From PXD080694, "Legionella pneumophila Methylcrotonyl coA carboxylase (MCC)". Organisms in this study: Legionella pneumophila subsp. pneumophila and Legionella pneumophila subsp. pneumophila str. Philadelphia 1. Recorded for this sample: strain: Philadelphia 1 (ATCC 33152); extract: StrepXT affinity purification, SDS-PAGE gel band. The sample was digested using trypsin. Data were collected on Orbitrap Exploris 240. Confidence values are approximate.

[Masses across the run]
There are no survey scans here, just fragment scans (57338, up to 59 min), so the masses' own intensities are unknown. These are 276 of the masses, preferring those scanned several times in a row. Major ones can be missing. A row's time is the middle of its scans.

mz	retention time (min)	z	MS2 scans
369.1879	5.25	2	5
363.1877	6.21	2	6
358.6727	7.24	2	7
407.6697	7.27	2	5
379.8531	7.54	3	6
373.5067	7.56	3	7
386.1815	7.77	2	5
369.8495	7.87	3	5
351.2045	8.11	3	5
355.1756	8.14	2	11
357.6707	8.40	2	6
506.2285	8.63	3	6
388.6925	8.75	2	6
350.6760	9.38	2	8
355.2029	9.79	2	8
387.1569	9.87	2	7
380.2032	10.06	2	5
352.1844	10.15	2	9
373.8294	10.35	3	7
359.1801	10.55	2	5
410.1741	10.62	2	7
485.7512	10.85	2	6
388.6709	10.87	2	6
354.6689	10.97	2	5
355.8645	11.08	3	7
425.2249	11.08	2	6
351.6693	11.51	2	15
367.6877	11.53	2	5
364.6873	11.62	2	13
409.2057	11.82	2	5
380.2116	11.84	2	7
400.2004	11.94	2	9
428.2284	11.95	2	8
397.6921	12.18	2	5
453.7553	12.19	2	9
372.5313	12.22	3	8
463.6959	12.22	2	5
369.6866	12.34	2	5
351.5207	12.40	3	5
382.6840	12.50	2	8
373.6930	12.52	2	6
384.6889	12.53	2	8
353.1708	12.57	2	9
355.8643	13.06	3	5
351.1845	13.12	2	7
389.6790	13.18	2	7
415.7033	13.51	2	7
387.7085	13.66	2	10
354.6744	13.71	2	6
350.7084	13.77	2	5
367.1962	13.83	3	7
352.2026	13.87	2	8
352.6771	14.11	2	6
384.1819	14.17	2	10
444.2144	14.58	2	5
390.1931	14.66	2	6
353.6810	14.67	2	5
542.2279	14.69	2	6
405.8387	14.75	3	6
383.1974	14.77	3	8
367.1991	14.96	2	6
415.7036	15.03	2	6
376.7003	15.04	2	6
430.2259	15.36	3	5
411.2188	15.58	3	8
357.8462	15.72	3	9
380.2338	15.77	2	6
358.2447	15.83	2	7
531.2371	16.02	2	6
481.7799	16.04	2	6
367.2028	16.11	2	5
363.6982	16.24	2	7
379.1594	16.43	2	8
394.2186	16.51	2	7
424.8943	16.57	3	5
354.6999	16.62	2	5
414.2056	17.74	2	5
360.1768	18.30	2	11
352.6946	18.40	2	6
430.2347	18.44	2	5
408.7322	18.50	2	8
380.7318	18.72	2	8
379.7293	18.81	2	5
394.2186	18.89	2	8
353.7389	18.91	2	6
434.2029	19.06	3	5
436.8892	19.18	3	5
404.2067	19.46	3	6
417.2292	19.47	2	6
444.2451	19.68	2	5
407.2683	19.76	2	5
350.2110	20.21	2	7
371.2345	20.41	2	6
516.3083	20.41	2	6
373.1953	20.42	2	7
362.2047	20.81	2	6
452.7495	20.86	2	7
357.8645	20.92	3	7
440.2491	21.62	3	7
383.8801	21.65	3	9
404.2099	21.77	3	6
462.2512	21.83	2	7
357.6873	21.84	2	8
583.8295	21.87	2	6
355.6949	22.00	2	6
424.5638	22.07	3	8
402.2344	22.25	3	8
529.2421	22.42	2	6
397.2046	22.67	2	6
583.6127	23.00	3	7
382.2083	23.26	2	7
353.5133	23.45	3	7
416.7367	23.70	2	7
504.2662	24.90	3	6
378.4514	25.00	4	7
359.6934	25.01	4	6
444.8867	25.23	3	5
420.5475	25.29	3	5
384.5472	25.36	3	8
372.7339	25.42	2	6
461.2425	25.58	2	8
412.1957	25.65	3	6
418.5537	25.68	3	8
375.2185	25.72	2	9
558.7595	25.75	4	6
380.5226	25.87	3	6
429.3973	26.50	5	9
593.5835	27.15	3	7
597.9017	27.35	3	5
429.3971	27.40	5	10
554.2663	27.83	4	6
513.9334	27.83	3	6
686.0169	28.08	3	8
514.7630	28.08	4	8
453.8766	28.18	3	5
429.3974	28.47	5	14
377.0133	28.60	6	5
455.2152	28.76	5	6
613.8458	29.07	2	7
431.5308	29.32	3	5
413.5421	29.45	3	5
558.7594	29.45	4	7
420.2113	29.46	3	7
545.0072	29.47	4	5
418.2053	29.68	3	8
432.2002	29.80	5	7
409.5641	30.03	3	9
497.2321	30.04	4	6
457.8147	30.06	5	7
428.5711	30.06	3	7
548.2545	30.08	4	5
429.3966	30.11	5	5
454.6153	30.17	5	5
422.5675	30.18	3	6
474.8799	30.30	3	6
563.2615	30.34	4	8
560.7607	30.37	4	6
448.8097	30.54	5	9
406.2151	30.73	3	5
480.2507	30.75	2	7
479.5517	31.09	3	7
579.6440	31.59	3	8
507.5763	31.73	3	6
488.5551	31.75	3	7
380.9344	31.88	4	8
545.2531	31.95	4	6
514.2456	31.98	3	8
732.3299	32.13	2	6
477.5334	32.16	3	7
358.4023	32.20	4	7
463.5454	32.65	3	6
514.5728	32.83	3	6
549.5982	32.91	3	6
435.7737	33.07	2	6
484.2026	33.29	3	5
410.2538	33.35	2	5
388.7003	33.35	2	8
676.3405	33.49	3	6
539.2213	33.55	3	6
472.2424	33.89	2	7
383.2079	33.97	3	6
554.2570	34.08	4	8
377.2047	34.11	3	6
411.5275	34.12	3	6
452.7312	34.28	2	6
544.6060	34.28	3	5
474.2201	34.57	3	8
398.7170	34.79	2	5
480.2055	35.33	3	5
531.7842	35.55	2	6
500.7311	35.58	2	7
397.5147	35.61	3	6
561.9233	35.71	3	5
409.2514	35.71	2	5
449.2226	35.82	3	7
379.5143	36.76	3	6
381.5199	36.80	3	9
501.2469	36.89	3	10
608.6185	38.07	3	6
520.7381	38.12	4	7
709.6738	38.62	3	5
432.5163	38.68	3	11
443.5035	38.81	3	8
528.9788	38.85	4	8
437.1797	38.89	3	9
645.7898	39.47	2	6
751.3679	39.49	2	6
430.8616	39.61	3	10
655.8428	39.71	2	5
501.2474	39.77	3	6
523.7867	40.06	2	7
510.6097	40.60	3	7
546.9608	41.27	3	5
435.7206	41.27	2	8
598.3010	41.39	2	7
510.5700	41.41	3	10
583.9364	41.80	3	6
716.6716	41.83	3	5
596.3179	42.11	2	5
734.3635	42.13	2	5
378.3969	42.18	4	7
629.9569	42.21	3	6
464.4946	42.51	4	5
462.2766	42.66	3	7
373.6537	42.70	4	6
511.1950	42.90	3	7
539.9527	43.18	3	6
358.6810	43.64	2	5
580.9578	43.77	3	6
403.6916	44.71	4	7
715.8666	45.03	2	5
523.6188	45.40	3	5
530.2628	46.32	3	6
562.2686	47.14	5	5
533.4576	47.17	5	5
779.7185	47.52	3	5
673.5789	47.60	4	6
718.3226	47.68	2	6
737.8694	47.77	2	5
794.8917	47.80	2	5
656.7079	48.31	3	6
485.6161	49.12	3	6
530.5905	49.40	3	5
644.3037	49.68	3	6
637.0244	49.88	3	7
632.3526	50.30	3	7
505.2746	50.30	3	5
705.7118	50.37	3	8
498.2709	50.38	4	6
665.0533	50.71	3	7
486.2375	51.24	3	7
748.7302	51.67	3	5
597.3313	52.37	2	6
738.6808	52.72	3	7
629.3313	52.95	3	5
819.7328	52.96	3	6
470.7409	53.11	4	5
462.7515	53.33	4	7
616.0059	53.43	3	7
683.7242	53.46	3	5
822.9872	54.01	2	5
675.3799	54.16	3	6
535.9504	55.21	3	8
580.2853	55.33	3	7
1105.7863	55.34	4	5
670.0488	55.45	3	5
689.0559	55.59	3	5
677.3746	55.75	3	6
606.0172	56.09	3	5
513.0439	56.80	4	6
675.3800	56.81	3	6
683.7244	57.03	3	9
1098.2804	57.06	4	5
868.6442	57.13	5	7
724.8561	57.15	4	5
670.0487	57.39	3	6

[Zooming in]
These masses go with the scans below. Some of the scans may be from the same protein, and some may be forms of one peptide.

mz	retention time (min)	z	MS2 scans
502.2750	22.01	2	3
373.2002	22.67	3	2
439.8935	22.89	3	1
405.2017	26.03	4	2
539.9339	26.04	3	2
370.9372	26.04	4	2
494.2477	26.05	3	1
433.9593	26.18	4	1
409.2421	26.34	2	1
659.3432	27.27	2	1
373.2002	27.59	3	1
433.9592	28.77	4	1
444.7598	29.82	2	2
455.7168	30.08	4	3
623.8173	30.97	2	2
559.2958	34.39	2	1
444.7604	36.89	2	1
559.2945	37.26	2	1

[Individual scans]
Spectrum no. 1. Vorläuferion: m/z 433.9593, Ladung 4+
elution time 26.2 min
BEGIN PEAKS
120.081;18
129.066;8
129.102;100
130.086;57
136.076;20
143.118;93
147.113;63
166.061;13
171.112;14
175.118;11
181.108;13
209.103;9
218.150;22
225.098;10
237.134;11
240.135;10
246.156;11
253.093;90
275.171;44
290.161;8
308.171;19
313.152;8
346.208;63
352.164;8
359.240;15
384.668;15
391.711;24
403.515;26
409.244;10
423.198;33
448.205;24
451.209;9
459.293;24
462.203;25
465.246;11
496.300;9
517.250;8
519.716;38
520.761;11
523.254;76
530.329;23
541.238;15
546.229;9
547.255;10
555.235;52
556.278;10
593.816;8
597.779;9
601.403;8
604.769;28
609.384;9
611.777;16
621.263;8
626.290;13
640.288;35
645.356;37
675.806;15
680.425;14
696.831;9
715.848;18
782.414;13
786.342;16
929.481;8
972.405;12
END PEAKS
Top candidate: DHYAENDAHALHLAR
P(correct): 0.90
From: Propionyl CoA carboxylase beta subunit (lpg1827, Q5ZUH1)
Assignments: b2 at 253.09 | imm. Y at 136.08 | y3 at 359.24 | y6 at 680.43 | y2 at 246.16 | y1 at 175.12 | y7++ at 409.24 | a2 at 225.10 | y4 at 496.30 | y5 at 609.38

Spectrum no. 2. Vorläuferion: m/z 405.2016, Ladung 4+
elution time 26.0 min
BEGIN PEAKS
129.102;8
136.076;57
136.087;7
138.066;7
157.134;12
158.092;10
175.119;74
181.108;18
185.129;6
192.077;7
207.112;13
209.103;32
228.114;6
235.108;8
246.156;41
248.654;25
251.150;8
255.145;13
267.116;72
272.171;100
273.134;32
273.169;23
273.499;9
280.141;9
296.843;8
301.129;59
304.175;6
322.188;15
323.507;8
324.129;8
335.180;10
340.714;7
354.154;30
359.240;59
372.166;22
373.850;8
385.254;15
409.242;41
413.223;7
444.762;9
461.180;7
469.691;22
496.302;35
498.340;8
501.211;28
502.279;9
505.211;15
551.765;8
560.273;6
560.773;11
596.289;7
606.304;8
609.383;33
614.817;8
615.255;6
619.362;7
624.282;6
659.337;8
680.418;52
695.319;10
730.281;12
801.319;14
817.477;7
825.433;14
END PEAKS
Against scan 1, the neutral mass is about 115.03 Da lighter. Recurring here: that scan's y1, y2, y3, y4, y5, y6 and y7++.
Top candidate: HYAENDAHALHLAR
P(correct): 0.99
From: Propionyl CoA carboxylase beta subunit (lpg1827, Q5ZUH1)
Assignments: y1 at 175.12 | b2 at 301.13 | y3 at 359.24 | imm. Y at 136.08 | y6 at 680.42 | y7++ at 409.24 | y2 at 246.16 | y4 at 496.30 | y5 at 609.38 | int AH at 209.10 | a2 at 273.13 | b3-H2O at 354.15 | b4 at 501.21 | y4++ at 248.65 | y7+++ at 273.17 | b8++ at 469.69 | b3 at 372.17 | int AH-CO at 181.11 | b9++ at 505.21 | int HAL at 322.19 | b7 at 801.32 | int YA-CO at 207.11 | b6 at 730.28 | int AL-CO at 157.13 | y9+++ at 335.18 | y1-NH3 at 158.09 | y9++ at 502.28 | int AHA at 280.14 | y8++ at 444.76 | int DAH at 324.13 | y12++ at 659.34 | int YA at 235.11 | y8+++ at 296.84 | int LH at 251.15 | y11-H2O++ at 614.82 | y6++ at 340.71 | b8-NH3++ at 461.18 | y7 at 817.48 | b5 at 615.26 | int AL at 185.13

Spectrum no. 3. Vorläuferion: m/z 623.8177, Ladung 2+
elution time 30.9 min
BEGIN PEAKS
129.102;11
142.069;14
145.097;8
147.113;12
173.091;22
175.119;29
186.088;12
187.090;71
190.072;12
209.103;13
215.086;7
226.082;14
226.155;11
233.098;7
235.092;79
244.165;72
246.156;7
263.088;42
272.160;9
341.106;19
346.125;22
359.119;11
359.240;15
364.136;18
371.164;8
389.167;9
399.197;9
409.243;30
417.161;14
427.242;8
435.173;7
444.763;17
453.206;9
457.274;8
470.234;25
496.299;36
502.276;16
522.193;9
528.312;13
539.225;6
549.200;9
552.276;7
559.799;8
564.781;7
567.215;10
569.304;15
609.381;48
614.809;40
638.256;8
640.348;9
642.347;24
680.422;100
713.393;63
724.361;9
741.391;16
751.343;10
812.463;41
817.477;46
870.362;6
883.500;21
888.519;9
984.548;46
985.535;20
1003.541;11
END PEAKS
Compared with scan 2, the neutral mass is about 371.16 Da lighter. Shared peaks include scan 2's y3, y4, y5, y6, y7, y7++, y8++ and y9++. Moved by the same mass: scan 2's b6 to 359.12 (b3 here).
Top candidate: ENDAHALHLAR
P(correct): 0.99
From: Propionyl CoA carboxylase beta subunit (lpg1827, Q5ZUH1)
Assignments: y6 at 680.42 | y5 at 609.38 | y7 at 817.48 | prec-H2O++ at 614.81 | y4 at 496.30 | y7++ at 409.24 | y1 at 175.12 | y9-H2O at 985.54 | b3-H2O at 341.11 | y8++ at 444.76 | y9++ at 502.28 | y3 at 359.24 | b2-H2O at 226.08 | y9 at 1003.54 | b3 at 359.12 | b5 at 567.22 | b7 at 751.34 | y8 at 888.52 | b5-H2O at 549.20 | b6 at 638.26 | y2 at 246.16 | a5 at 539.23

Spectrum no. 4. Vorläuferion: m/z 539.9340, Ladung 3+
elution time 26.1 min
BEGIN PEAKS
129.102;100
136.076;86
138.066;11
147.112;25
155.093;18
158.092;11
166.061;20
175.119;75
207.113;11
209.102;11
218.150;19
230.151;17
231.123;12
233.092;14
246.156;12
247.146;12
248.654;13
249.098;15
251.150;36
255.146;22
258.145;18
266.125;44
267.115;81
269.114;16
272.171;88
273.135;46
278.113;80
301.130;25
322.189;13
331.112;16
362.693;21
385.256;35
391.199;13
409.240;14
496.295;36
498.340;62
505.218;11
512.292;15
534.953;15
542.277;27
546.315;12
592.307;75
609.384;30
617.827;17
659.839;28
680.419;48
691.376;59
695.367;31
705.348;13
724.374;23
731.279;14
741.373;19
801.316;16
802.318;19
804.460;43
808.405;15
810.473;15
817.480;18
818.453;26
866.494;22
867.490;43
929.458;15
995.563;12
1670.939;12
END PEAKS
Same neutral mass as scan 2, in a different charge state and at about the same time. Shared peaks include that scan's y1, y2, y4, y4++, y5, y6, y7 and y7++.
Top candidate: HYAENDAHALHLAR
P(correct): 0.99
From: Propionyl CoA carboxylase beta subunit (lpg1827, Q5ZUH1)
Assignments: imm. Y at 136.08 | y1 at 175.12 | y6 at 680.42 | a2 at 273.14 | y4 at 496.30 | y5 at 609.38 | b2 at 301.13 | y7 at 817.48 | b7 at 801.32 | y7++ at 409.24 | y4++ at 248.65 | int HAL at 322.19 | y2 at 246.16 | y1-NH3 at 158.09

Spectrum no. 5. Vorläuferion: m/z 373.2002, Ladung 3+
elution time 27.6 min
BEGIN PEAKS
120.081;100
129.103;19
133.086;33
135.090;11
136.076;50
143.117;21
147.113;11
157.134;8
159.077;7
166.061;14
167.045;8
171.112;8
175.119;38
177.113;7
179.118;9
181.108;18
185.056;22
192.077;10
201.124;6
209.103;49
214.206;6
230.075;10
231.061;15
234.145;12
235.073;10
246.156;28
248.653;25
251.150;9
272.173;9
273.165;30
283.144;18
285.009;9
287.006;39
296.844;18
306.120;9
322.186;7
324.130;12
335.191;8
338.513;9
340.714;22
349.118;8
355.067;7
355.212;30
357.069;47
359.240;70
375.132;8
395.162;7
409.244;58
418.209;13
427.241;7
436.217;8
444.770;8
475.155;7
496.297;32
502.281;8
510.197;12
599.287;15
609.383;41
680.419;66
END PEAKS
Relative to scan 3, the neutral mass is about 129.04 Da lighter. Recurring here: scan 3's y1, y2, y3, y4, y5, y6, y7++ and y9++. Shifted by that mass: scan 3's b3 to 230.08 (b2 here).
Top candidate: NDAHALHLAR
P(correct): 0.99
From: Propionyl CoA carboxylase beta subunit (lpg1827, Q5ZUH1)
Assignments: y3 at 359.24 | y6 at 680.42 | y7++ at 409.24 | y5 at 609.38 | y1 at 175.12 | y4 at 496.30 | y7+++ at 273.17 | y2 at 246.16 | y4++ at 248.65 | y6++ at 340.71 | y8+++ at 296.84 | int DAH at 324.13 | b2 at 230.08 | y9++ at 502.28 | int HAL at 322.19

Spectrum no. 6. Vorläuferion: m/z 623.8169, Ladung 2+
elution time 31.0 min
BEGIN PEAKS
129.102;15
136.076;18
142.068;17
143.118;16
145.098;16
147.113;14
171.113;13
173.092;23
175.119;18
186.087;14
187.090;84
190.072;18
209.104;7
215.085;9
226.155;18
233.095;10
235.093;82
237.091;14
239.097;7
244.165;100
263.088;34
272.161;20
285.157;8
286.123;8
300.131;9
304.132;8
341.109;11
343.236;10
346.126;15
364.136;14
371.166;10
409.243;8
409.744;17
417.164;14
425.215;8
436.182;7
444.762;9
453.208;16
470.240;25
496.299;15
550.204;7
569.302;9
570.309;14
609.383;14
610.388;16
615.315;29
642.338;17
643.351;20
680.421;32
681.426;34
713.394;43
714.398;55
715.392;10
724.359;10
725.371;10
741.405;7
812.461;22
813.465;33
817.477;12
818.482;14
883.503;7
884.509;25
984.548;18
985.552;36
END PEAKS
Same precursor as scan 3 and at about the same time. Shared peaks include scan 3's y1, y4, y5, y6, y7, y7++ and y8++.
Top candidate: ENDAHALHLAR
P(correct): 0.90
From: Propionyl CoA carboxylase beta subunit (lpg1827, Q5ZUH1)
Assignments: y6 at 680.42 | y1 at 175.12 | y4 at 496.30 | y5 at 609.38 | y7 at 817.48 | b3-H2O at 341.11 | y8++ at 444.76 | y7++ at 409.24

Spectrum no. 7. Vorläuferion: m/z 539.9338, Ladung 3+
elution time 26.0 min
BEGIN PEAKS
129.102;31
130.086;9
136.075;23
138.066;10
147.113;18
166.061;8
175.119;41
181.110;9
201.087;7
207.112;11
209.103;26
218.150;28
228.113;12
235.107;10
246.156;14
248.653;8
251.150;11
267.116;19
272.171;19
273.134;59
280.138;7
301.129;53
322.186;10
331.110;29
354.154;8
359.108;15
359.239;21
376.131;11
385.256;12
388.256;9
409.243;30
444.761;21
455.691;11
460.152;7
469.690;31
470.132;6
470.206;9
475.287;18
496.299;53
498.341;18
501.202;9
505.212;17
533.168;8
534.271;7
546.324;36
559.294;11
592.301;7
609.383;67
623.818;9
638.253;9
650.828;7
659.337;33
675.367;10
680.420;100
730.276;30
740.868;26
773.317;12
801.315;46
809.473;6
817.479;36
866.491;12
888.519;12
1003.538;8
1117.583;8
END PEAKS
The same precursor as scan 4 and at about the same time. Recurring here: that scan's y1, y2, y4, y4++, y5, y6, y7 and y7++.
Top candidate: HYAENDAHALHLAR
P(correct): 0.99
From: Propionyl CoA carboxylase beta subunit (lpg1827, Q5ZUH1)
Assignments: y6 at 680.42 | y5 at 609.38 | a2 at 273.13 | b2 at 301.13 | y4 at 496.30 | b7 at 801.32 | y1 at 175.12 | y7 at 817.48 | y12++ at 659.34 | b8++ at 469.69 | b6 at 730.28 | y7++ at 409.24 | y13++ at 740.87 | int AH at 209.10 | imm. Y at 136.08 | y8++ at 444.76 | y3 at 359.24 | b9++ at 505.21 | y2 at 246.16 | a7 at 773.32 | y8 at 888.52 | int LH at 251.15 | y10++ at 559.29 | int YA-CO at 207.11 | int HAL at 322.19 | int YA at 235.11 | int AH-CO at 181.11 | y11++ at 623.82 | b3-H2O at 354.15 | y4++ at 248.65 | y9 at 1003.54 | y10 at 1117.58 | int AE at 201.09 | int AHA at 280.14 | y12-NH3++ at 650.83

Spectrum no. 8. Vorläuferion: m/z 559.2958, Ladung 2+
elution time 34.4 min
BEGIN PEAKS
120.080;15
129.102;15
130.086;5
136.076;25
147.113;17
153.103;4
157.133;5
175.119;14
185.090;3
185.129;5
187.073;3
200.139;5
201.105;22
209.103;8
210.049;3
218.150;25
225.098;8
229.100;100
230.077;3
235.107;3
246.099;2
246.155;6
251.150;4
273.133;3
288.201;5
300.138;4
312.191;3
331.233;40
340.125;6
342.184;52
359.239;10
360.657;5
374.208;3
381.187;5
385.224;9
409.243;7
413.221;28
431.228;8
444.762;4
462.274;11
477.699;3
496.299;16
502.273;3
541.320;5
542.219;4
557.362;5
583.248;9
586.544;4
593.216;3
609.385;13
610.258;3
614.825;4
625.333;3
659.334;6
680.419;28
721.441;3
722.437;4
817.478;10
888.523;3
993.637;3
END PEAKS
Same neutral mass as scan 5, in a different charge state, but 7 min later. Recurring here: that scan's y1, y2, y3, y4, y5, y6, y7++ and y9++.
Top candidate: NDAHALHLAR
P(correct): 0.99
From: Propionyl CoA carboxylase beta subunit (lpg1827, Q5ZUH1)
Assignments: y6 at 680.42 | y4 at 496.30 | y1 at 175.12 | y5 at 609.39 | y3 at 359.24 | y7 at 817.48 | y7++ at 409.24 | y2 at 246.16 | y8++ at 444.76 | y9++ at 502.27 | y8 at 888.52 | b2 at 230.08

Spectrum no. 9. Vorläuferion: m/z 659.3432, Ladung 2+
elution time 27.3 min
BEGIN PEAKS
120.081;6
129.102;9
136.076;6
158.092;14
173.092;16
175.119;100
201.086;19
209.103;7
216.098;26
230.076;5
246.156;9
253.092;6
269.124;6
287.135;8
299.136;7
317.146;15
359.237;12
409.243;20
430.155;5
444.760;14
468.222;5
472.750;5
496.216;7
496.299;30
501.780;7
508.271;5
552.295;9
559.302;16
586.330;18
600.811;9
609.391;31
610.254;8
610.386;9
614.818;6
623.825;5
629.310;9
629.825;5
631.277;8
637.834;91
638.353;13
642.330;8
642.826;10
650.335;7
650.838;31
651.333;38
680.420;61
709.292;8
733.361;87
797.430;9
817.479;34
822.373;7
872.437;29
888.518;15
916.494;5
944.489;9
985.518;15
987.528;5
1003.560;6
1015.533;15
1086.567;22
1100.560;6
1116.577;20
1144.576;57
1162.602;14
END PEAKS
Compared with scan 3, this peptide measures about 71.05 Da heavier. The peaks in common include that scan's y4, y5, y6, y7, y7++, y8, y8++ and y9. Shifted by that mass: that scan's b6 to 709.29 (b7 here).
Top candidate: AENDAHALHLAR
P(correct): 0.90
From: Propionyl CoA carboxylase beta subunit (lpg1827, Q5ZUH1)
Assignments: y1 at 175.12 | y6 at 680.42 | y7 at 817.48 | y5 at 609.39 | y4 at 496.30 | y7++ at 409.24 | b2 at 201.09 | a2 at 173.09 | y10++ at 559.30 | y8 at 888.52 | y9-H2O at 985.52 | y8++ at 444.76 | y1-NH3 at 158.09 | y3 at 359.24 | y2 at 246.16 | a3 at 287.14 | b7 at 709.29 | prec-H2O++ at 650.34 | int AH at 209.10 | b8 at 822.37 | y10-NH3 at 1100.56 | y9 at 1003.56 | y11-H2O++ at 614.82 | b4 at 430.16 | y11++ at 623.83 | int ND at 230.08

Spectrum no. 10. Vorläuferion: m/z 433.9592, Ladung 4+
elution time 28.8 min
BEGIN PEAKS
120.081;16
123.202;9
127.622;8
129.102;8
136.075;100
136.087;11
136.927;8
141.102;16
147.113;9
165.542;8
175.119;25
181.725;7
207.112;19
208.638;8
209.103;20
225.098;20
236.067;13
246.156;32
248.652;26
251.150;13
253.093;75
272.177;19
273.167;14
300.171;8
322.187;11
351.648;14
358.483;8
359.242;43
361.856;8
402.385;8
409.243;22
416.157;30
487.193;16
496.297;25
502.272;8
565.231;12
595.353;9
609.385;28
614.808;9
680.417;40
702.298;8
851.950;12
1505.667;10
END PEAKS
Same precursor as scan 1, but 3 min later. The peaks in common include that scan's b2, y1, y2, y3, y4, y5, y6 and y7++.
Top candidate: DHYAENDAHALHLAR
P(correct): 0.99
From: Propionyl CoA carboxylase beta subunit (lpg1827, Q5ZUH1)
Assignments: imm. Y at 136.08 | b2 at 253.09 | y3 at 359.24 | y6 at 680.42 | y2 at 246.16 | b3 at 416.16 | y5 at 609.39 | y4++ at 248.65 | y1 at 175.12 | y4 at 496.30 | y7++ at 409.24 | a2 at 225.10 | int AH at 209.10 | b4 at 487.19 | y7+++ at 273.17 | int LH at 251.15 | int HAL at 322.19 | y11-H2O++ at 614.81 | y9++ at 502.27

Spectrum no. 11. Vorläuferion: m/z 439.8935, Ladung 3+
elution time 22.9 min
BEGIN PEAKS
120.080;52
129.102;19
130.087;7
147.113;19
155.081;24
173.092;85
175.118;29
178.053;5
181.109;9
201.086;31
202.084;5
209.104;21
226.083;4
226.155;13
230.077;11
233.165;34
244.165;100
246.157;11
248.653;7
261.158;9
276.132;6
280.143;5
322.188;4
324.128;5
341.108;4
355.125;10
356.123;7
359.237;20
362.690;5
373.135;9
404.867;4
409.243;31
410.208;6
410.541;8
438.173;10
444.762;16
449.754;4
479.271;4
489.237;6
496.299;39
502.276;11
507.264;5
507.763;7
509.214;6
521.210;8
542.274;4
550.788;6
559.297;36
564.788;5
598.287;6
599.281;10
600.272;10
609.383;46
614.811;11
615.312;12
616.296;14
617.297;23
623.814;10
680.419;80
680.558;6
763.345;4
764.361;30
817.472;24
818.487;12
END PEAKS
Same neutral mass as scan 9, at another charge, but 4 min earlier. Shared peaks include that scan's y4, y5, y6, y7, y7++, y8++, y10++ and y11++.
Top candidate: AENDAHALHLAR
P(correct): 0.99
From: Propionyl CoA carboxylase beta subunit (lpg1827, Q5ZUH1)
Assignments: a2 at 173.09 | y6 at 680.42 | y5 at 609.38 | y4 at 496.30 | y10++ at 559.30 | y7++ at 409.24 | b2 at 201.09 | y1 at 175.12 | y7 at 817.47 | int AH at 209.10 | y3 at 359.24 | y8++ at 444.76 | y11-NH3++ at 615.31 | y2 at 246.16 | int ND at 230.08 | y11-H2O++ at 614.81 | y9++ at 502.28 | int NDAH at 438.17 | y11++ at 623.81 | int AH-CO at 181.11 | y4++ at 248.65 | y10-NH3++ at 550.79 | int ND-CO at 202.08 | int DAH at 324.13 | int HAL at 322.19 | y4-NH3 at 479.27

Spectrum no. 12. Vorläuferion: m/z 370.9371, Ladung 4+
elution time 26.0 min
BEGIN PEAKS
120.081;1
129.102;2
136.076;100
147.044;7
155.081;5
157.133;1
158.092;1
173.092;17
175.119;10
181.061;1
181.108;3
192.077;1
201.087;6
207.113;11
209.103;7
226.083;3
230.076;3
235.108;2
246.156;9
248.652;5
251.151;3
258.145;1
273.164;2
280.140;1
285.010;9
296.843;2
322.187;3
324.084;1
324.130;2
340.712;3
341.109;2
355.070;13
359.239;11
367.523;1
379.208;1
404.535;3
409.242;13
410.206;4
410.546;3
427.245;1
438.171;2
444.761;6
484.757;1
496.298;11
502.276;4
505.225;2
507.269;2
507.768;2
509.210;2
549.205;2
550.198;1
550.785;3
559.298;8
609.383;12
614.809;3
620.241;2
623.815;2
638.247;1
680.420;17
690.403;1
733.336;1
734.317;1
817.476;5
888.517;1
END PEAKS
Compared with scan 2, this peptide measures about 137.06 Da lighter. The peaks in common include scan 2's y6, y6++, y7, y7++, y7+++, y8++, y8+++ and y9++. Moved by the same mass: scan 2's b3 to 235.11 (b2 here).
Top candidate: YAENDAHALHLAR
P(correct): 0.99
From: Propionyl CoA carboxylase beta subunit (lpg1827, Q5ZUH1)
Assignments: imm. Y at 136.08 | y6 at 680.42 | int AE-CO at 173.09 | y7++ at 409.24 | y5 at 609.38 | a2 at 207.11 | y3 at 359.24 | y4 at 496.30 | y1 at 175.12 | y2 at 246.16 | y10++ at 559.30 | int AH at 209.10 | int AE at 201.09 | y8++ at 444.76 | y4++ at 248.65 | y7 at 817.48 | y9++ at 502.28 | int LH at 251.15 | int ND at 230.08 | int AH-CO at 181.11 | y10-NH3++ at 550.79 | y11-H2O++ at 614.81 | y6++ at 340.71 | int HAL at 322.19 | y11++ at 623.82 | y7+++ at 273.16 | b2 at 235.11 | int DAH at 324.13 | y8+++ at 296.84 | int NDAH at 438.17 | int AHA at 280.14 | y1-NH3 at 158.09 | y8 at 888.52

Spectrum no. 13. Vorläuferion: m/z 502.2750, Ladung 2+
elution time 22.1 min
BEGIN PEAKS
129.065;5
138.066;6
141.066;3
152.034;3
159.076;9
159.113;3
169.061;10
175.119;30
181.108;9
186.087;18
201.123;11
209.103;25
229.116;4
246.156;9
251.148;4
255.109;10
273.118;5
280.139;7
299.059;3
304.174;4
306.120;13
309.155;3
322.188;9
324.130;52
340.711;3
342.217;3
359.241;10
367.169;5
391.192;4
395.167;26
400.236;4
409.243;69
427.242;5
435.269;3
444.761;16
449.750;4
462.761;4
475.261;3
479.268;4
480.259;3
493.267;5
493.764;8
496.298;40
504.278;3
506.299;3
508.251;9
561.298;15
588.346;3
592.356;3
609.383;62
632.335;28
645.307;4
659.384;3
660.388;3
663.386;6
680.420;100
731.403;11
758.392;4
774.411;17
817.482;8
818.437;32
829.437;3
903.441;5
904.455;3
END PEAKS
Against scan 8, this peptide measures about 114.04 Da lighter. Recurring here: scan 8's y2, y3, y4, y5, y6, y7, y7++ and y8++.
Top candidate: DAHALHLAR
P(correct): 0.99
From: Propionyl CoA carboxylase beta subunit (lpg1827, Q5ZUH1)
Assignments: y6 at 680.42 | y7++ at 409.24 | y5 at 609.38 | b3 at 324.13 | y4 at 496.30 | y1 at 175.12 | b4 at 395.17 | int AH at 209.10 | y8++ at 444.76 | b3-H2O at 306.12 | b2-H2O at 169.06 | y3 at 359.24 | int AH-CO at 181.11 | y2 at 246.16 | int HAL at 322.19 | a2 at 159.08 | b5 at 508.25 | prec-NH3++ at 493.76 | y7 at 817.48 | int AHA at 280.14 | a4 at 367.17 | prec-H2O++ at 493.27 | int LH at 251.15 | b6 at 645.31 | b7 at 758.39 | y4-NH3 at 479.27 | a5 at 480.26 | int ALHL at 435.27 | y3-NH3 at 342.22 | y5-NH3 at 592.36 | b8 at 829.44 | y6++ at 340.71

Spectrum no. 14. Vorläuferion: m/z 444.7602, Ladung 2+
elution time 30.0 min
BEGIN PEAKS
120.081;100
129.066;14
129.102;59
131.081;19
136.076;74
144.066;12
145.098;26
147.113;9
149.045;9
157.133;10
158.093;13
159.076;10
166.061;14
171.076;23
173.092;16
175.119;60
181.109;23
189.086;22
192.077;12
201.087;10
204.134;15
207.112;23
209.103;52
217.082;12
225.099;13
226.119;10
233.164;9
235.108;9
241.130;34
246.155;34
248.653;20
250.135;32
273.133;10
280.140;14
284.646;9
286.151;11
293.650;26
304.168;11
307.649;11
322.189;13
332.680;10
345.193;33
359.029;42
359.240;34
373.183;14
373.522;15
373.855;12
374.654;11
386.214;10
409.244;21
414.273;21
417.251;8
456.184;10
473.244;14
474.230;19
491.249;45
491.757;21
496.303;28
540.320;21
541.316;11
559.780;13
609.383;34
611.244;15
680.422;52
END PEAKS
Relative to scan 13, this peptide measures about 115.03 Da lighter. The peaks in common include that scan's y1, y2, y3, y4, y5, y6 and y7++. Shifted by that mass: scan 13's b3 to 209.10 (b2 here), b4 to 280.14 (b3 here).
Top candidate: AHALHLAR
P(correct): 0.99
From: Propionyl CoA carboxylase beta subunit (lpg1827, Q5ZUH1)
Assignments: y1 at 175.12 | b2 at 209.10 | y6 at 680.42 | y3 at 359.24 | y5 at 609.38 | y2 at 246.16 | y4 at 496.30 | a2 at 181.11 | y7++ at 409.24 | y4++ at 248.65 | b3 at 280.14 | b6++ at 322.19 | y1-NH3 at 158.09

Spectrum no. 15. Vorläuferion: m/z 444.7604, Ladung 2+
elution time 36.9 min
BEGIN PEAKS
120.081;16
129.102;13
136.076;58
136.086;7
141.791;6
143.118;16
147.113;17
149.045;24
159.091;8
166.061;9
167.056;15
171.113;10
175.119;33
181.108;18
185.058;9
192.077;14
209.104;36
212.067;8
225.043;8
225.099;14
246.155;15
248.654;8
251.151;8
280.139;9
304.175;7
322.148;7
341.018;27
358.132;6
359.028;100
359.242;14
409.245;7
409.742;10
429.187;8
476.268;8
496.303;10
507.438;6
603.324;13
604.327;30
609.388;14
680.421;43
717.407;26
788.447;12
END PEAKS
The same precursor as scan 14, but 7 min later. Recurring here: scan 14's y1, y2, y3, y4, y4++, y5, y6 and y7++.
Top candidate: AHALHLAR
P(correct): 0.99
From: Propionyl CoA carboxylase beta subunit (lpg1827, Q5ZUH1)
Assignments: y6 at 680.42 | b2 at 209.10 | y1 at 175.12 | a2 at 181.11 | y2 at 246.16 | y5 at 609.39 | y3 at 359.24 | y4 at 496.30 | b3 at 280.14 | y4++ at 248.65 | y7++ at 409.25

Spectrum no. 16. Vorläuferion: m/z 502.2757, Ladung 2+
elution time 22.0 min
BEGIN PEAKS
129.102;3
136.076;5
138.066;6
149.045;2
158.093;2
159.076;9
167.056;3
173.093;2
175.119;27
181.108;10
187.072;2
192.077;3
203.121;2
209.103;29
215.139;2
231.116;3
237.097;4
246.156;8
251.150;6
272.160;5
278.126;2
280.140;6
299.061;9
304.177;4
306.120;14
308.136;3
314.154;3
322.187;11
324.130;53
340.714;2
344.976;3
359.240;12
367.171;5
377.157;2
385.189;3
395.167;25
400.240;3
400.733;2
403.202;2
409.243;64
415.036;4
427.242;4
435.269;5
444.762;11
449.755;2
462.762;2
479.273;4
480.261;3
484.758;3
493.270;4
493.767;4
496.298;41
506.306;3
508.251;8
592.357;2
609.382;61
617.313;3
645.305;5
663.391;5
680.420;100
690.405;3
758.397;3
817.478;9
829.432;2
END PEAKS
Same precursor as scan 13 and at about the same time. The peaks in common include scan 13's y3, y4, y5, y6, y6++, y7, y7++ and y8++.
Top candidate: DAHALHLAR
P(correct): 0.99
From: Propionyl CoA carboxylase beta subunit (lpg1827, Q5ZUH1)
Assignments: y6 at 680.42 | y7++ at 409.24 | y5 at 609.38 | b3 at 324.13 | y4 at 496.30 | int AH at 209.10 | y1 at 175.12 | b4 at 395.17 | b3-H2O at 306.12 | y3 at 359.24 | y8++ at 444.76 | int HAL at 322.19 | int AH-CO at 181.11 | y7 at 817.48 | a2 at 159.08 | y2 at 246.16 | b5 at 508.25 | int LH at 251.15 | int AHA at 280.14 | b6 at 645.31 | a4 at 367.17 | y6-NH3 at 663.39 | int ALHL at 435.27 | prec-NH3++ at 493.77 | prec-H2O++ at 493.27 | y4-NH3 at 479.27 | b7 at 758.40 | a6 at 617.31 | b6-H2O++ at 314.15 | b4-H2O at 377.16 | b8 at 829.43 | b2 at 187.07 | y7-NH3++ at 400.73 | y1-NH3 at 158.09 | y6++ at 340.71 | y5-NH3 at 592.36

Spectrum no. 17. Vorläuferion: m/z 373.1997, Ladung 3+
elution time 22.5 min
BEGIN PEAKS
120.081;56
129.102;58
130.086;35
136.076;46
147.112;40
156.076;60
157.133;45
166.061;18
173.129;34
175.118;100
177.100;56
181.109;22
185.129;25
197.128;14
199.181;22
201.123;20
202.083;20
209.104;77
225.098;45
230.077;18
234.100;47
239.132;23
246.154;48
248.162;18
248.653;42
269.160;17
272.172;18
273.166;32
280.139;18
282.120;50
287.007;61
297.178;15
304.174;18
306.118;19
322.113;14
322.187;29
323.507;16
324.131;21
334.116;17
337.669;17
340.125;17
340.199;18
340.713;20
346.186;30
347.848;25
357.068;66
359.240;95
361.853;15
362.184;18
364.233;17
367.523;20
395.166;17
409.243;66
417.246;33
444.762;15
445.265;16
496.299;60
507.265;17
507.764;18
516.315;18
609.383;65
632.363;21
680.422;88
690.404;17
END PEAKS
Same neutral mass as scan 8, at another charge, but 12 min earlier. The peaks in common include that scan's y1, y2, y3, y4, y5, y6, y7++ and y8++.
Top candidate: NDAHALHLAR
P(correct): 0.99
From: Propionyl CoA carboxylase beta subunit (lpg1827, Q5ZUH1)
Assignments: y1 at 175.12 | y3 at 359.24 | y6 at 680.42 | y7++ at 409.24 | y5 at 609.38 | y4 at 496.30 | y2 at 246.15 | y4++ at 248.65 | y7+++ at 273.17 | int HAL at 322.19 | int DAH at 324.13 | y6++ at 340.71 | a2 at 202.08 | prec-NH3+++ at 367.52 | int AHA at 280.14 | b2 at 230.08 | int DAHA at 395.17 | int LHL at 364.23 | y8++ isotope at 445.27 | y8++ at 444.76

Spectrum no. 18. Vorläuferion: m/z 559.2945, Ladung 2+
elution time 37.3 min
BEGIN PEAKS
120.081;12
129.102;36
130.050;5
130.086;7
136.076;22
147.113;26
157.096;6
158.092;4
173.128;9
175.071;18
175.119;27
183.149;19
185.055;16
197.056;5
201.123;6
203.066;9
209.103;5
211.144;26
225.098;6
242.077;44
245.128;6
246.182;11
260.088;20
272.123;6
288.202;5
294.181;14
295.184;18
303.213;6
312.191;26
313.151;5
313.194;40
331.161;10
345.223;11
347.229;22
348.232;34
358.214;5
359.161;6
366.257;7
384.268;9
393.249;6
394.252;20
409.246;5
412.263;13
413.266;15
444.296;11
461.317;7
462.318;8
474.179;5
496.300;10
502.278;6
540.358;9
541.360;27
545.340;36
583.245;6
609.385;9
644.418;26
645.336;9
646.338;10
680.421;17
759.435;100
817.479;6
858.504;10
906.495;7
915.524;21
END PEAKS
The same precursor as scan 8, but 3 min later. The peaks in common include that scan's y1, y4, y5, y6, y7, y7++ and y9++.
Top candidate: NDAHALHLAR
P(correct): 0.90
From: Propionyl CoA carboxylase beta subunit (lpg1827, Q5ZUH1)
Assignments: y1 at 175.12 | y6 at 680.42 | y4 at 496.30 | y5 at 609.39 | y7 at 817.48 | y9++ at 502.28 | y7++ at 409.25 | y1-NH3 at 158.09

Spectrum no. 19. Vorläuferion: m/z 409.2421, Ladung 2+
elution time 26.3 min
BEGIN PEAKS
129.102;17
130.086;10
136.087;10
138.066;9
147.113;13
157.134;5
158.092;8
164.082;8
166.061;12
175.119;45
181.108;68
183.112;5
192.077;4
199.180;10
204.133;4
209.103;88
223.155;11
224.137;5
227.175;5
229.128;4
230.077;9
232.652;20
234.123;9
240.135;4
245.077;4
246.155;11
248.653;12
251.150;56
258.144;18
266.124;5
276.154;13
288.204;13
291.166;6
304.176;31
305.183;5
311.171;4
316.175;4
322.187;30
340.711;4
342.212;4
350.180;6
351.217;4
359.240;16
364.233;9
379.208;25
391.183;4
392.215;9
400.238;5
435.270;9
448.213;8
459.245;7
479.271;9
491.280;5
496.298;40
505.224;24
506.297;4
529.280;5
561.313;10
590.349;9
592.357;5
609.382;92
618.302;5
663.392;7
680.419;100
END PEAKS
Relative to scan 14, this peptide measures about 71.04 Da lighter. The peaks in common include scan 14's y1, y2, y3, y4, y4++, y5 and y6. Shifted by that mass: scan 14's b3 to 209.10 (b2 here).
Top candidate: HALHLAR
P(correct): 0.99
From: Propionyl CoA carboxylase beta subunit (lpg1827, Q5ZUH1)
Assignments: y6 at 680.42 | y5 at 609.38 | b2 at 209.10 | a2 at 181.11 | int LH at 251.15 | y1 at 175.12 | y4 at 496.30 | b3-H2O at 304.18 | b3 at 322.19 | y3 at 359.24 | y4++ at 248.65 | int LH-CO at 223.16 | y2 at 246.16 | int LHL at 364.23 | y4-NH3 at 479.27 | int ALHL at 435.27 | y1-NH3 at 158.09 | b4 at 459.25 | y6-NH3 at 663.39 | y5-NH3 at 592.36 | prec-H2O++ at 400.24 | y6++ at 340.71 | y3-NH3 at 342.21 | y2-NH3 at 229.13

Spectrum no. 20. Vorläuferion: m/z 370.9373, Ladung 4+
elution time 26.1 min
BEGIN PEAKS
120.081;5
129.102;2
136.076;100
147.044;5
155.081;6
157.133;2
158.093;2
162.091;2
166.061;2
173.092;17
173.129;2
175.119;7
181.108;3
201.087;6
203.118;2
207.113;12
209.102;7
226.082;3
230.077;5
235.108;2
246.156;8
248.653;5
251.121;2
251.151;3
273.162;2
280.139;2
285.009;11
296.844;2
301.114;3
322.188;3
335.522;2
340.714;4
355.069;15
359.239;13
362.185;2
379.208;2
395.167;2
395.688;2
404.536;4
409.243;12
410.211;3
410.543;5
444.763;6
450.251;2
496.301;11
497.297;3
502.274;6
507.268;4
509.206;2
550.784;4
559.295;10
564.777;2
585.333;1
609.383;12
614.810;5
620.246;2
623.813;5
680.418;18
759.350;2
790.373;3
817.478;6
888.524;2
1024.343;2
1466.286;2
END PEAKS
The same precursor as scan 12 and at about the same time. The peaks in common include scan 12's y7++, y7+++, y8, y8++, y8+++, y9++, y10++ and y11++.
Top candidate: YAENDAHALHLAR
P(correct): 0.99
From: Propionyl CoA carboxylase beta subunit (lpg1827, Q5ZUH1)
Assignments: imm. Y at 136.08 | y6 at 680.42 | int AE-CO at 173.09 | y3 at 359.24 | a2 at 207.11 | y7++ at 409.24 | y5 at 609.38 | y4 at 496.30 | y10++ at 559.30 | y2 at 246.16 | int AH at 209.10 | y1 at 175.12 | y7 at 817.48 | int AE at 201.09 | y8++ at 444.76 | y9++ at 502.27 | int ND at 230.08 | y4++ at 248.65 | y11++ at 623.81 | y11-H2O++ at 614.81 | y10-NH3++ at 550.78 | y6++ at 340.71 | int LH at 251.15 | int AH-CO at 181.11 | int NDA at 301.11 | int HAL at 322.19 | b2 at 235.11 | y8+++ at 296.84 | y1-NH3 at 158.09 | y8 at 888.52 | y7+++ at 273.16 | int DAHA at 395.17 | int AHA at 280.14

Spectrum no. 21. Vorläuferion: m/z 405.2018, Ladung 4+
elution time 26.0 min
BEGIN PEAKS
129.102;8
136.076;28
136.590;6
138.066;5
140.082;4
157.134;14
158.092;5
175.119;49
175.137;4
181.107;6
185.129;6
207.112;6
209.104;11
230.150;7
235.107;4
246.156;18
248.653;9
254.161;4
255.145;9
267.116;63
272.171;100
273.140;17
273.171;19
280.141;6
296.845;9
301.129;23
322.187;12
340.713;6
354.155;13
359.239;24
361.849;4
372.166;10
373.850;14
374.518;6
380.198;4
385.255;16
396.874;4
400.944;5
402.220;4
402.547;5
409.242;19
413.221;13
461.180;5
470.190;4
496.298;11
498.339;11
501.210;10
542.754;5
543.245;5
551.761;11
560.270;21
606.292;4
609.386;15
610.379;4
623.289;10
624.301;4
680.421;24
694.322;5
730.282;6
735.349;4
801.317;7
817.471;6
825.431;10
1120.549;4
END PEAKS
Same precursor as scan 2 and at about the same time. Shared peaks include that scan's y4, y4++, y5, y6, y6++, y7, y7++ and y8+++.
Top candidate: HYAENDAHALHLAR
P(correct): 0.99
From: Propionyl CoA carboxylase beta subunit (lpg1827, Q5ZUH1)
Assignments: y1 at 175.12 | imm. Y at 136.08 | y6 at 680.42 | y3 at 359.24 | b2 at 301.13 | y7++ at 409.24 | y2 at 246.16 | y5 at 609.39 | int AL-CO at 157.13 | b3-H2O at 354.16 | int HAL at 322.19 | int AH at 209.10 | y4 at 496.30 | b4 at 501.21 | b3 at 372.17 | y4++ at 248.65 | y8+++ at 296.85 | b7 at 801.32 | int AH-CO at 181.11 | b6 at 730.28 | y6++ at 340.71 | y7 at 817.47 | int AL at 185.13 | int YA-CO at 207.11 | int AHA at 280.14 | y1-NH3 at 158.09 | prec-NH3++++ at 400.94 | b8-NH3++ at 461.18 | int YA at 235.11

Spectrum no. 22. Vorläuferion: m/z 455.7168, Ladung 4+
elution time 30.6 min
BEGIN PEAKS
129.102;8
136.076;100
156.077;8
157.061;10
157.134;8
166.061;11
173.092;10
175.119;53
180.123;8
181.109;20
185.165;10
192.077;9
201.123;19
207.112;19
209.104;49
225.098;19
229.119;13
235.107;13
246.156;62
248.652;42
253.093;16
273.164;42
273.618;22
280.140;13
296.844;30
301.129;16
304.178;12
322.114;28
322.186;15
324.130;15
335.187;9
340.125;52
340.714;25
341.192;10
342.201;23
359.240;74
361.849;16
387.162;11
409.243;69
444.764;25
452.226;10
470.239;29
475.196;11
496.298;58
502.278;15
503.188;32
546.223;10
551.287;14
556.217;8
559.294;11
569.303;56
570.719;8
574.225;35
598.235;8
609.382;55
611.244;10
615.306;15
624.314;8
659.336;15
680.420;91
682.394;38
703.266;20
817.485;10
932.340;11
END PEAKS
Relative to scan 1, the neutral mass is about 87.03 Da heavier. The peaks in common include scan 1's y1, y2, y3, y4, y5, y6 and y7++. Moved by the same mass: that scan's b2 to 340.13 (b3 here).
Top candidate: SDHYAENDAHALHLAR
P(correct): 0.99
From: Propionyl CoA carboxylase beta subunit (lpg1827, Q5ZUH1)
Assignments: imm. Y at 136.08 | y6 at 680.42 | y3 at 359.24 | y7++ at 409.24 | y2 at 246.16 | y4 at 496.30 | y5 at 609.38 | y1 at 175.12 | b3 at 340.13 | int AH at 209.10 | y7+++ at 273.16 | y4++ at 248.65 | b5 at 574.23 | b4 at 503.19 | y8+++ at 296.84 | b3-H2O at 322.11 | y8++ at 444.76 | y6++ at 340.71 | b6 at 703.27 | int AH-CO at 181.11 | int YA-CO at 207.11 | int DH-CO at 225.10 | int DH at 253.09 | int HY at 301.13 | y9++ at 502.28 | int DAH at 324.13 | int HAL at 322.19 | y11-NH3++ at 615.31 | y12++ at 659.34 | int AHA at 280.14 | int YA at 235.11 | y10++ at 559.29 | b8 at 932.34 | a4 at 475.20 | y7 at 817.49 | y9+++ at 335.19 | b5-H2O at 556.22 | y3++ at 180.12 | b10++ at 570.72

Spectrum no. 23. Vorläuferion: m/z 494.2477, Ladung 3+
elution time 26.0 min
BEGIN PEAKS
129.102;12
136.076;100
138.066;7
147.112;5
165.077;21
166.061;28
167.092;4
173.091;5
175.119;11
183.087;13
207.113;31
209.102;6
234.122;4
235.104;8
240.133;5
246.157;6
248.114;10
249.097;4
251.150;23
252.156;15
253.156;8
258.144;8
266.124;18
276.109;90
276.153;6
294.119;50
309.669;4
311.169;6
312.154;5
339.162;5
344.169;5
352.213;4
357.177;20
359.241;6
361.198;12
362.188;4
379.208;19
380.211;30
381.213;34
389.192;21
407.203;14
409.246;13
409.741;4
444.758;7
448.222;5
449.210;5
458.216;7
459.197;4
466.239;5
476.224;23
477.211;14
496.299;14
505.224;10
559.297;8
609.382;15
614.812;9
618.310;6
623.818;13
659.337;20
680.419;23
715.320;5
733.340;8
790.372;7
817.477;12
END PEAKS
Same neutral mass as scan 20, in a different charge state and at about the same time. Recurring here: that scan's y4, y5, y6, y7, y7++, y8++, y10++ and y11++.
Top candidate: YAENDAHALHLAR
P(correct): 0.99
From: Propionyl CoA carboxylase beta subunit (lpg1827, Q5ZUH1)
Assignments: imm. Y at 136.08 | a2 at 207.11 | y6 at 680.42 | y12++ at 659.34 | y5 at 609.38 | y4 at 496.30 | y11++ at 623.82 | y7++ at 409.25 | y7 at 817.48 | y1 at 175.12 | y11-H2O++ at 614.81 | b2 at 235.10 | y10++ at 559.30 | y8++ at 444.76 | y3 at 359.24 | y2 at 246.16

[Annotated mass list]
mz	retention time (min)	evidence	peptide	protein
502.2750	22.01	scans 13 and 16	DAHALHLAR	Propionyl CoA carboxylase beta subunit (Q5ZUH1)
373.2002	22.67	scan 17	NDAHALHLAR	Propionyl CoA carboxylase beta subunit (Q5ZUH1)
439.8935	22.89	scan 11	AENDAHALHLAR	Propionyl CoA carboxylase beta subunit (Q5ZUH1)
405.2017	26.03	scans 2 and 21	HYAENDAHALHLAR	Propionyl CoA carboxylase beta subunit (Q5ZUH1)
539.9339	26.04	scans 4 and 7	HYAENDAHALHLAR	Propionyl CoA carboxylase beta subunit (Q5ZUH1)
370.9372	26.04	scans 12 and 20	YAENDAHALHLAR	Propionyl CoA carboxylase beta subunit (Q5ZUH1)
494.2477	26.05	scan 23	YAENDAHALHLAR	Propionyl CoA carboxylase beta subunit (Q5ZUH1)
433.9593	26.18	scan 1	DHYAENDAHALHLAR	Propionyl CoA carboxylase beta subunit (Q5ZUH1)
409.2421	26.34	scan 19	HALHLAR	Propionyl CoA carboxylase beta subunit (Q5ZUH1)
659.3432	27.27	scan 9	AENDAHALHLAR	Propionyl CoA carboxylase beta subunit (Q5ZUH1)
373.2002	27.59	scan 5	NDAHALHLAR	Propionyl CoA carboxylase beta subunit (Q5ZUH1)
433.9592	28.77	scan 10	DHYAENDAHALHLAR	Propionyl CoA carboxylase beta subunit (Q5ZUH1)
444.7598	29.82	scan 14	AHALHLAR	Propionyl CoA carboxylase beta subunit (Q5ZUH1)
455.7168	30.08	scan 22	SDHYAENDAHALHLAR	Propionyl CoA carboxylase beta subunit (Q5ZUH1)
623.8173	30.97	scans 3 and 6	ENDAHALHLAR	Propionyl CoA carboxylase beta subunit (Q5ZUH1)
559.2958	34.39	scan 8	NDAHALHLAR	Propionyl CoA carboxylase beta subunit (Q5ZUH1)
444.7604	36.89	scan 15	AHALHLAR	Propionyl CoA carboxylase beta subunit (Q5ZUH1)
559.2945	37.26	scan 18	NDAHALHLAR	Propionyl CoA carboxylase beta subunit (Q5ZUH1)

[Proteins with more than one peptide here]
- Scans 1, 2, 3, 4, 5, 6, 7, 8, 9, 10, 11, 12, 13, 14, 15, 16, 17, 18, 19, 20, 21, 22 and 23: 10 peptides of Propionyl CoA carboxylase beta subunit (lpg1827, Q5ZUH1). These scans cover residues 245-260 of its 535 residues.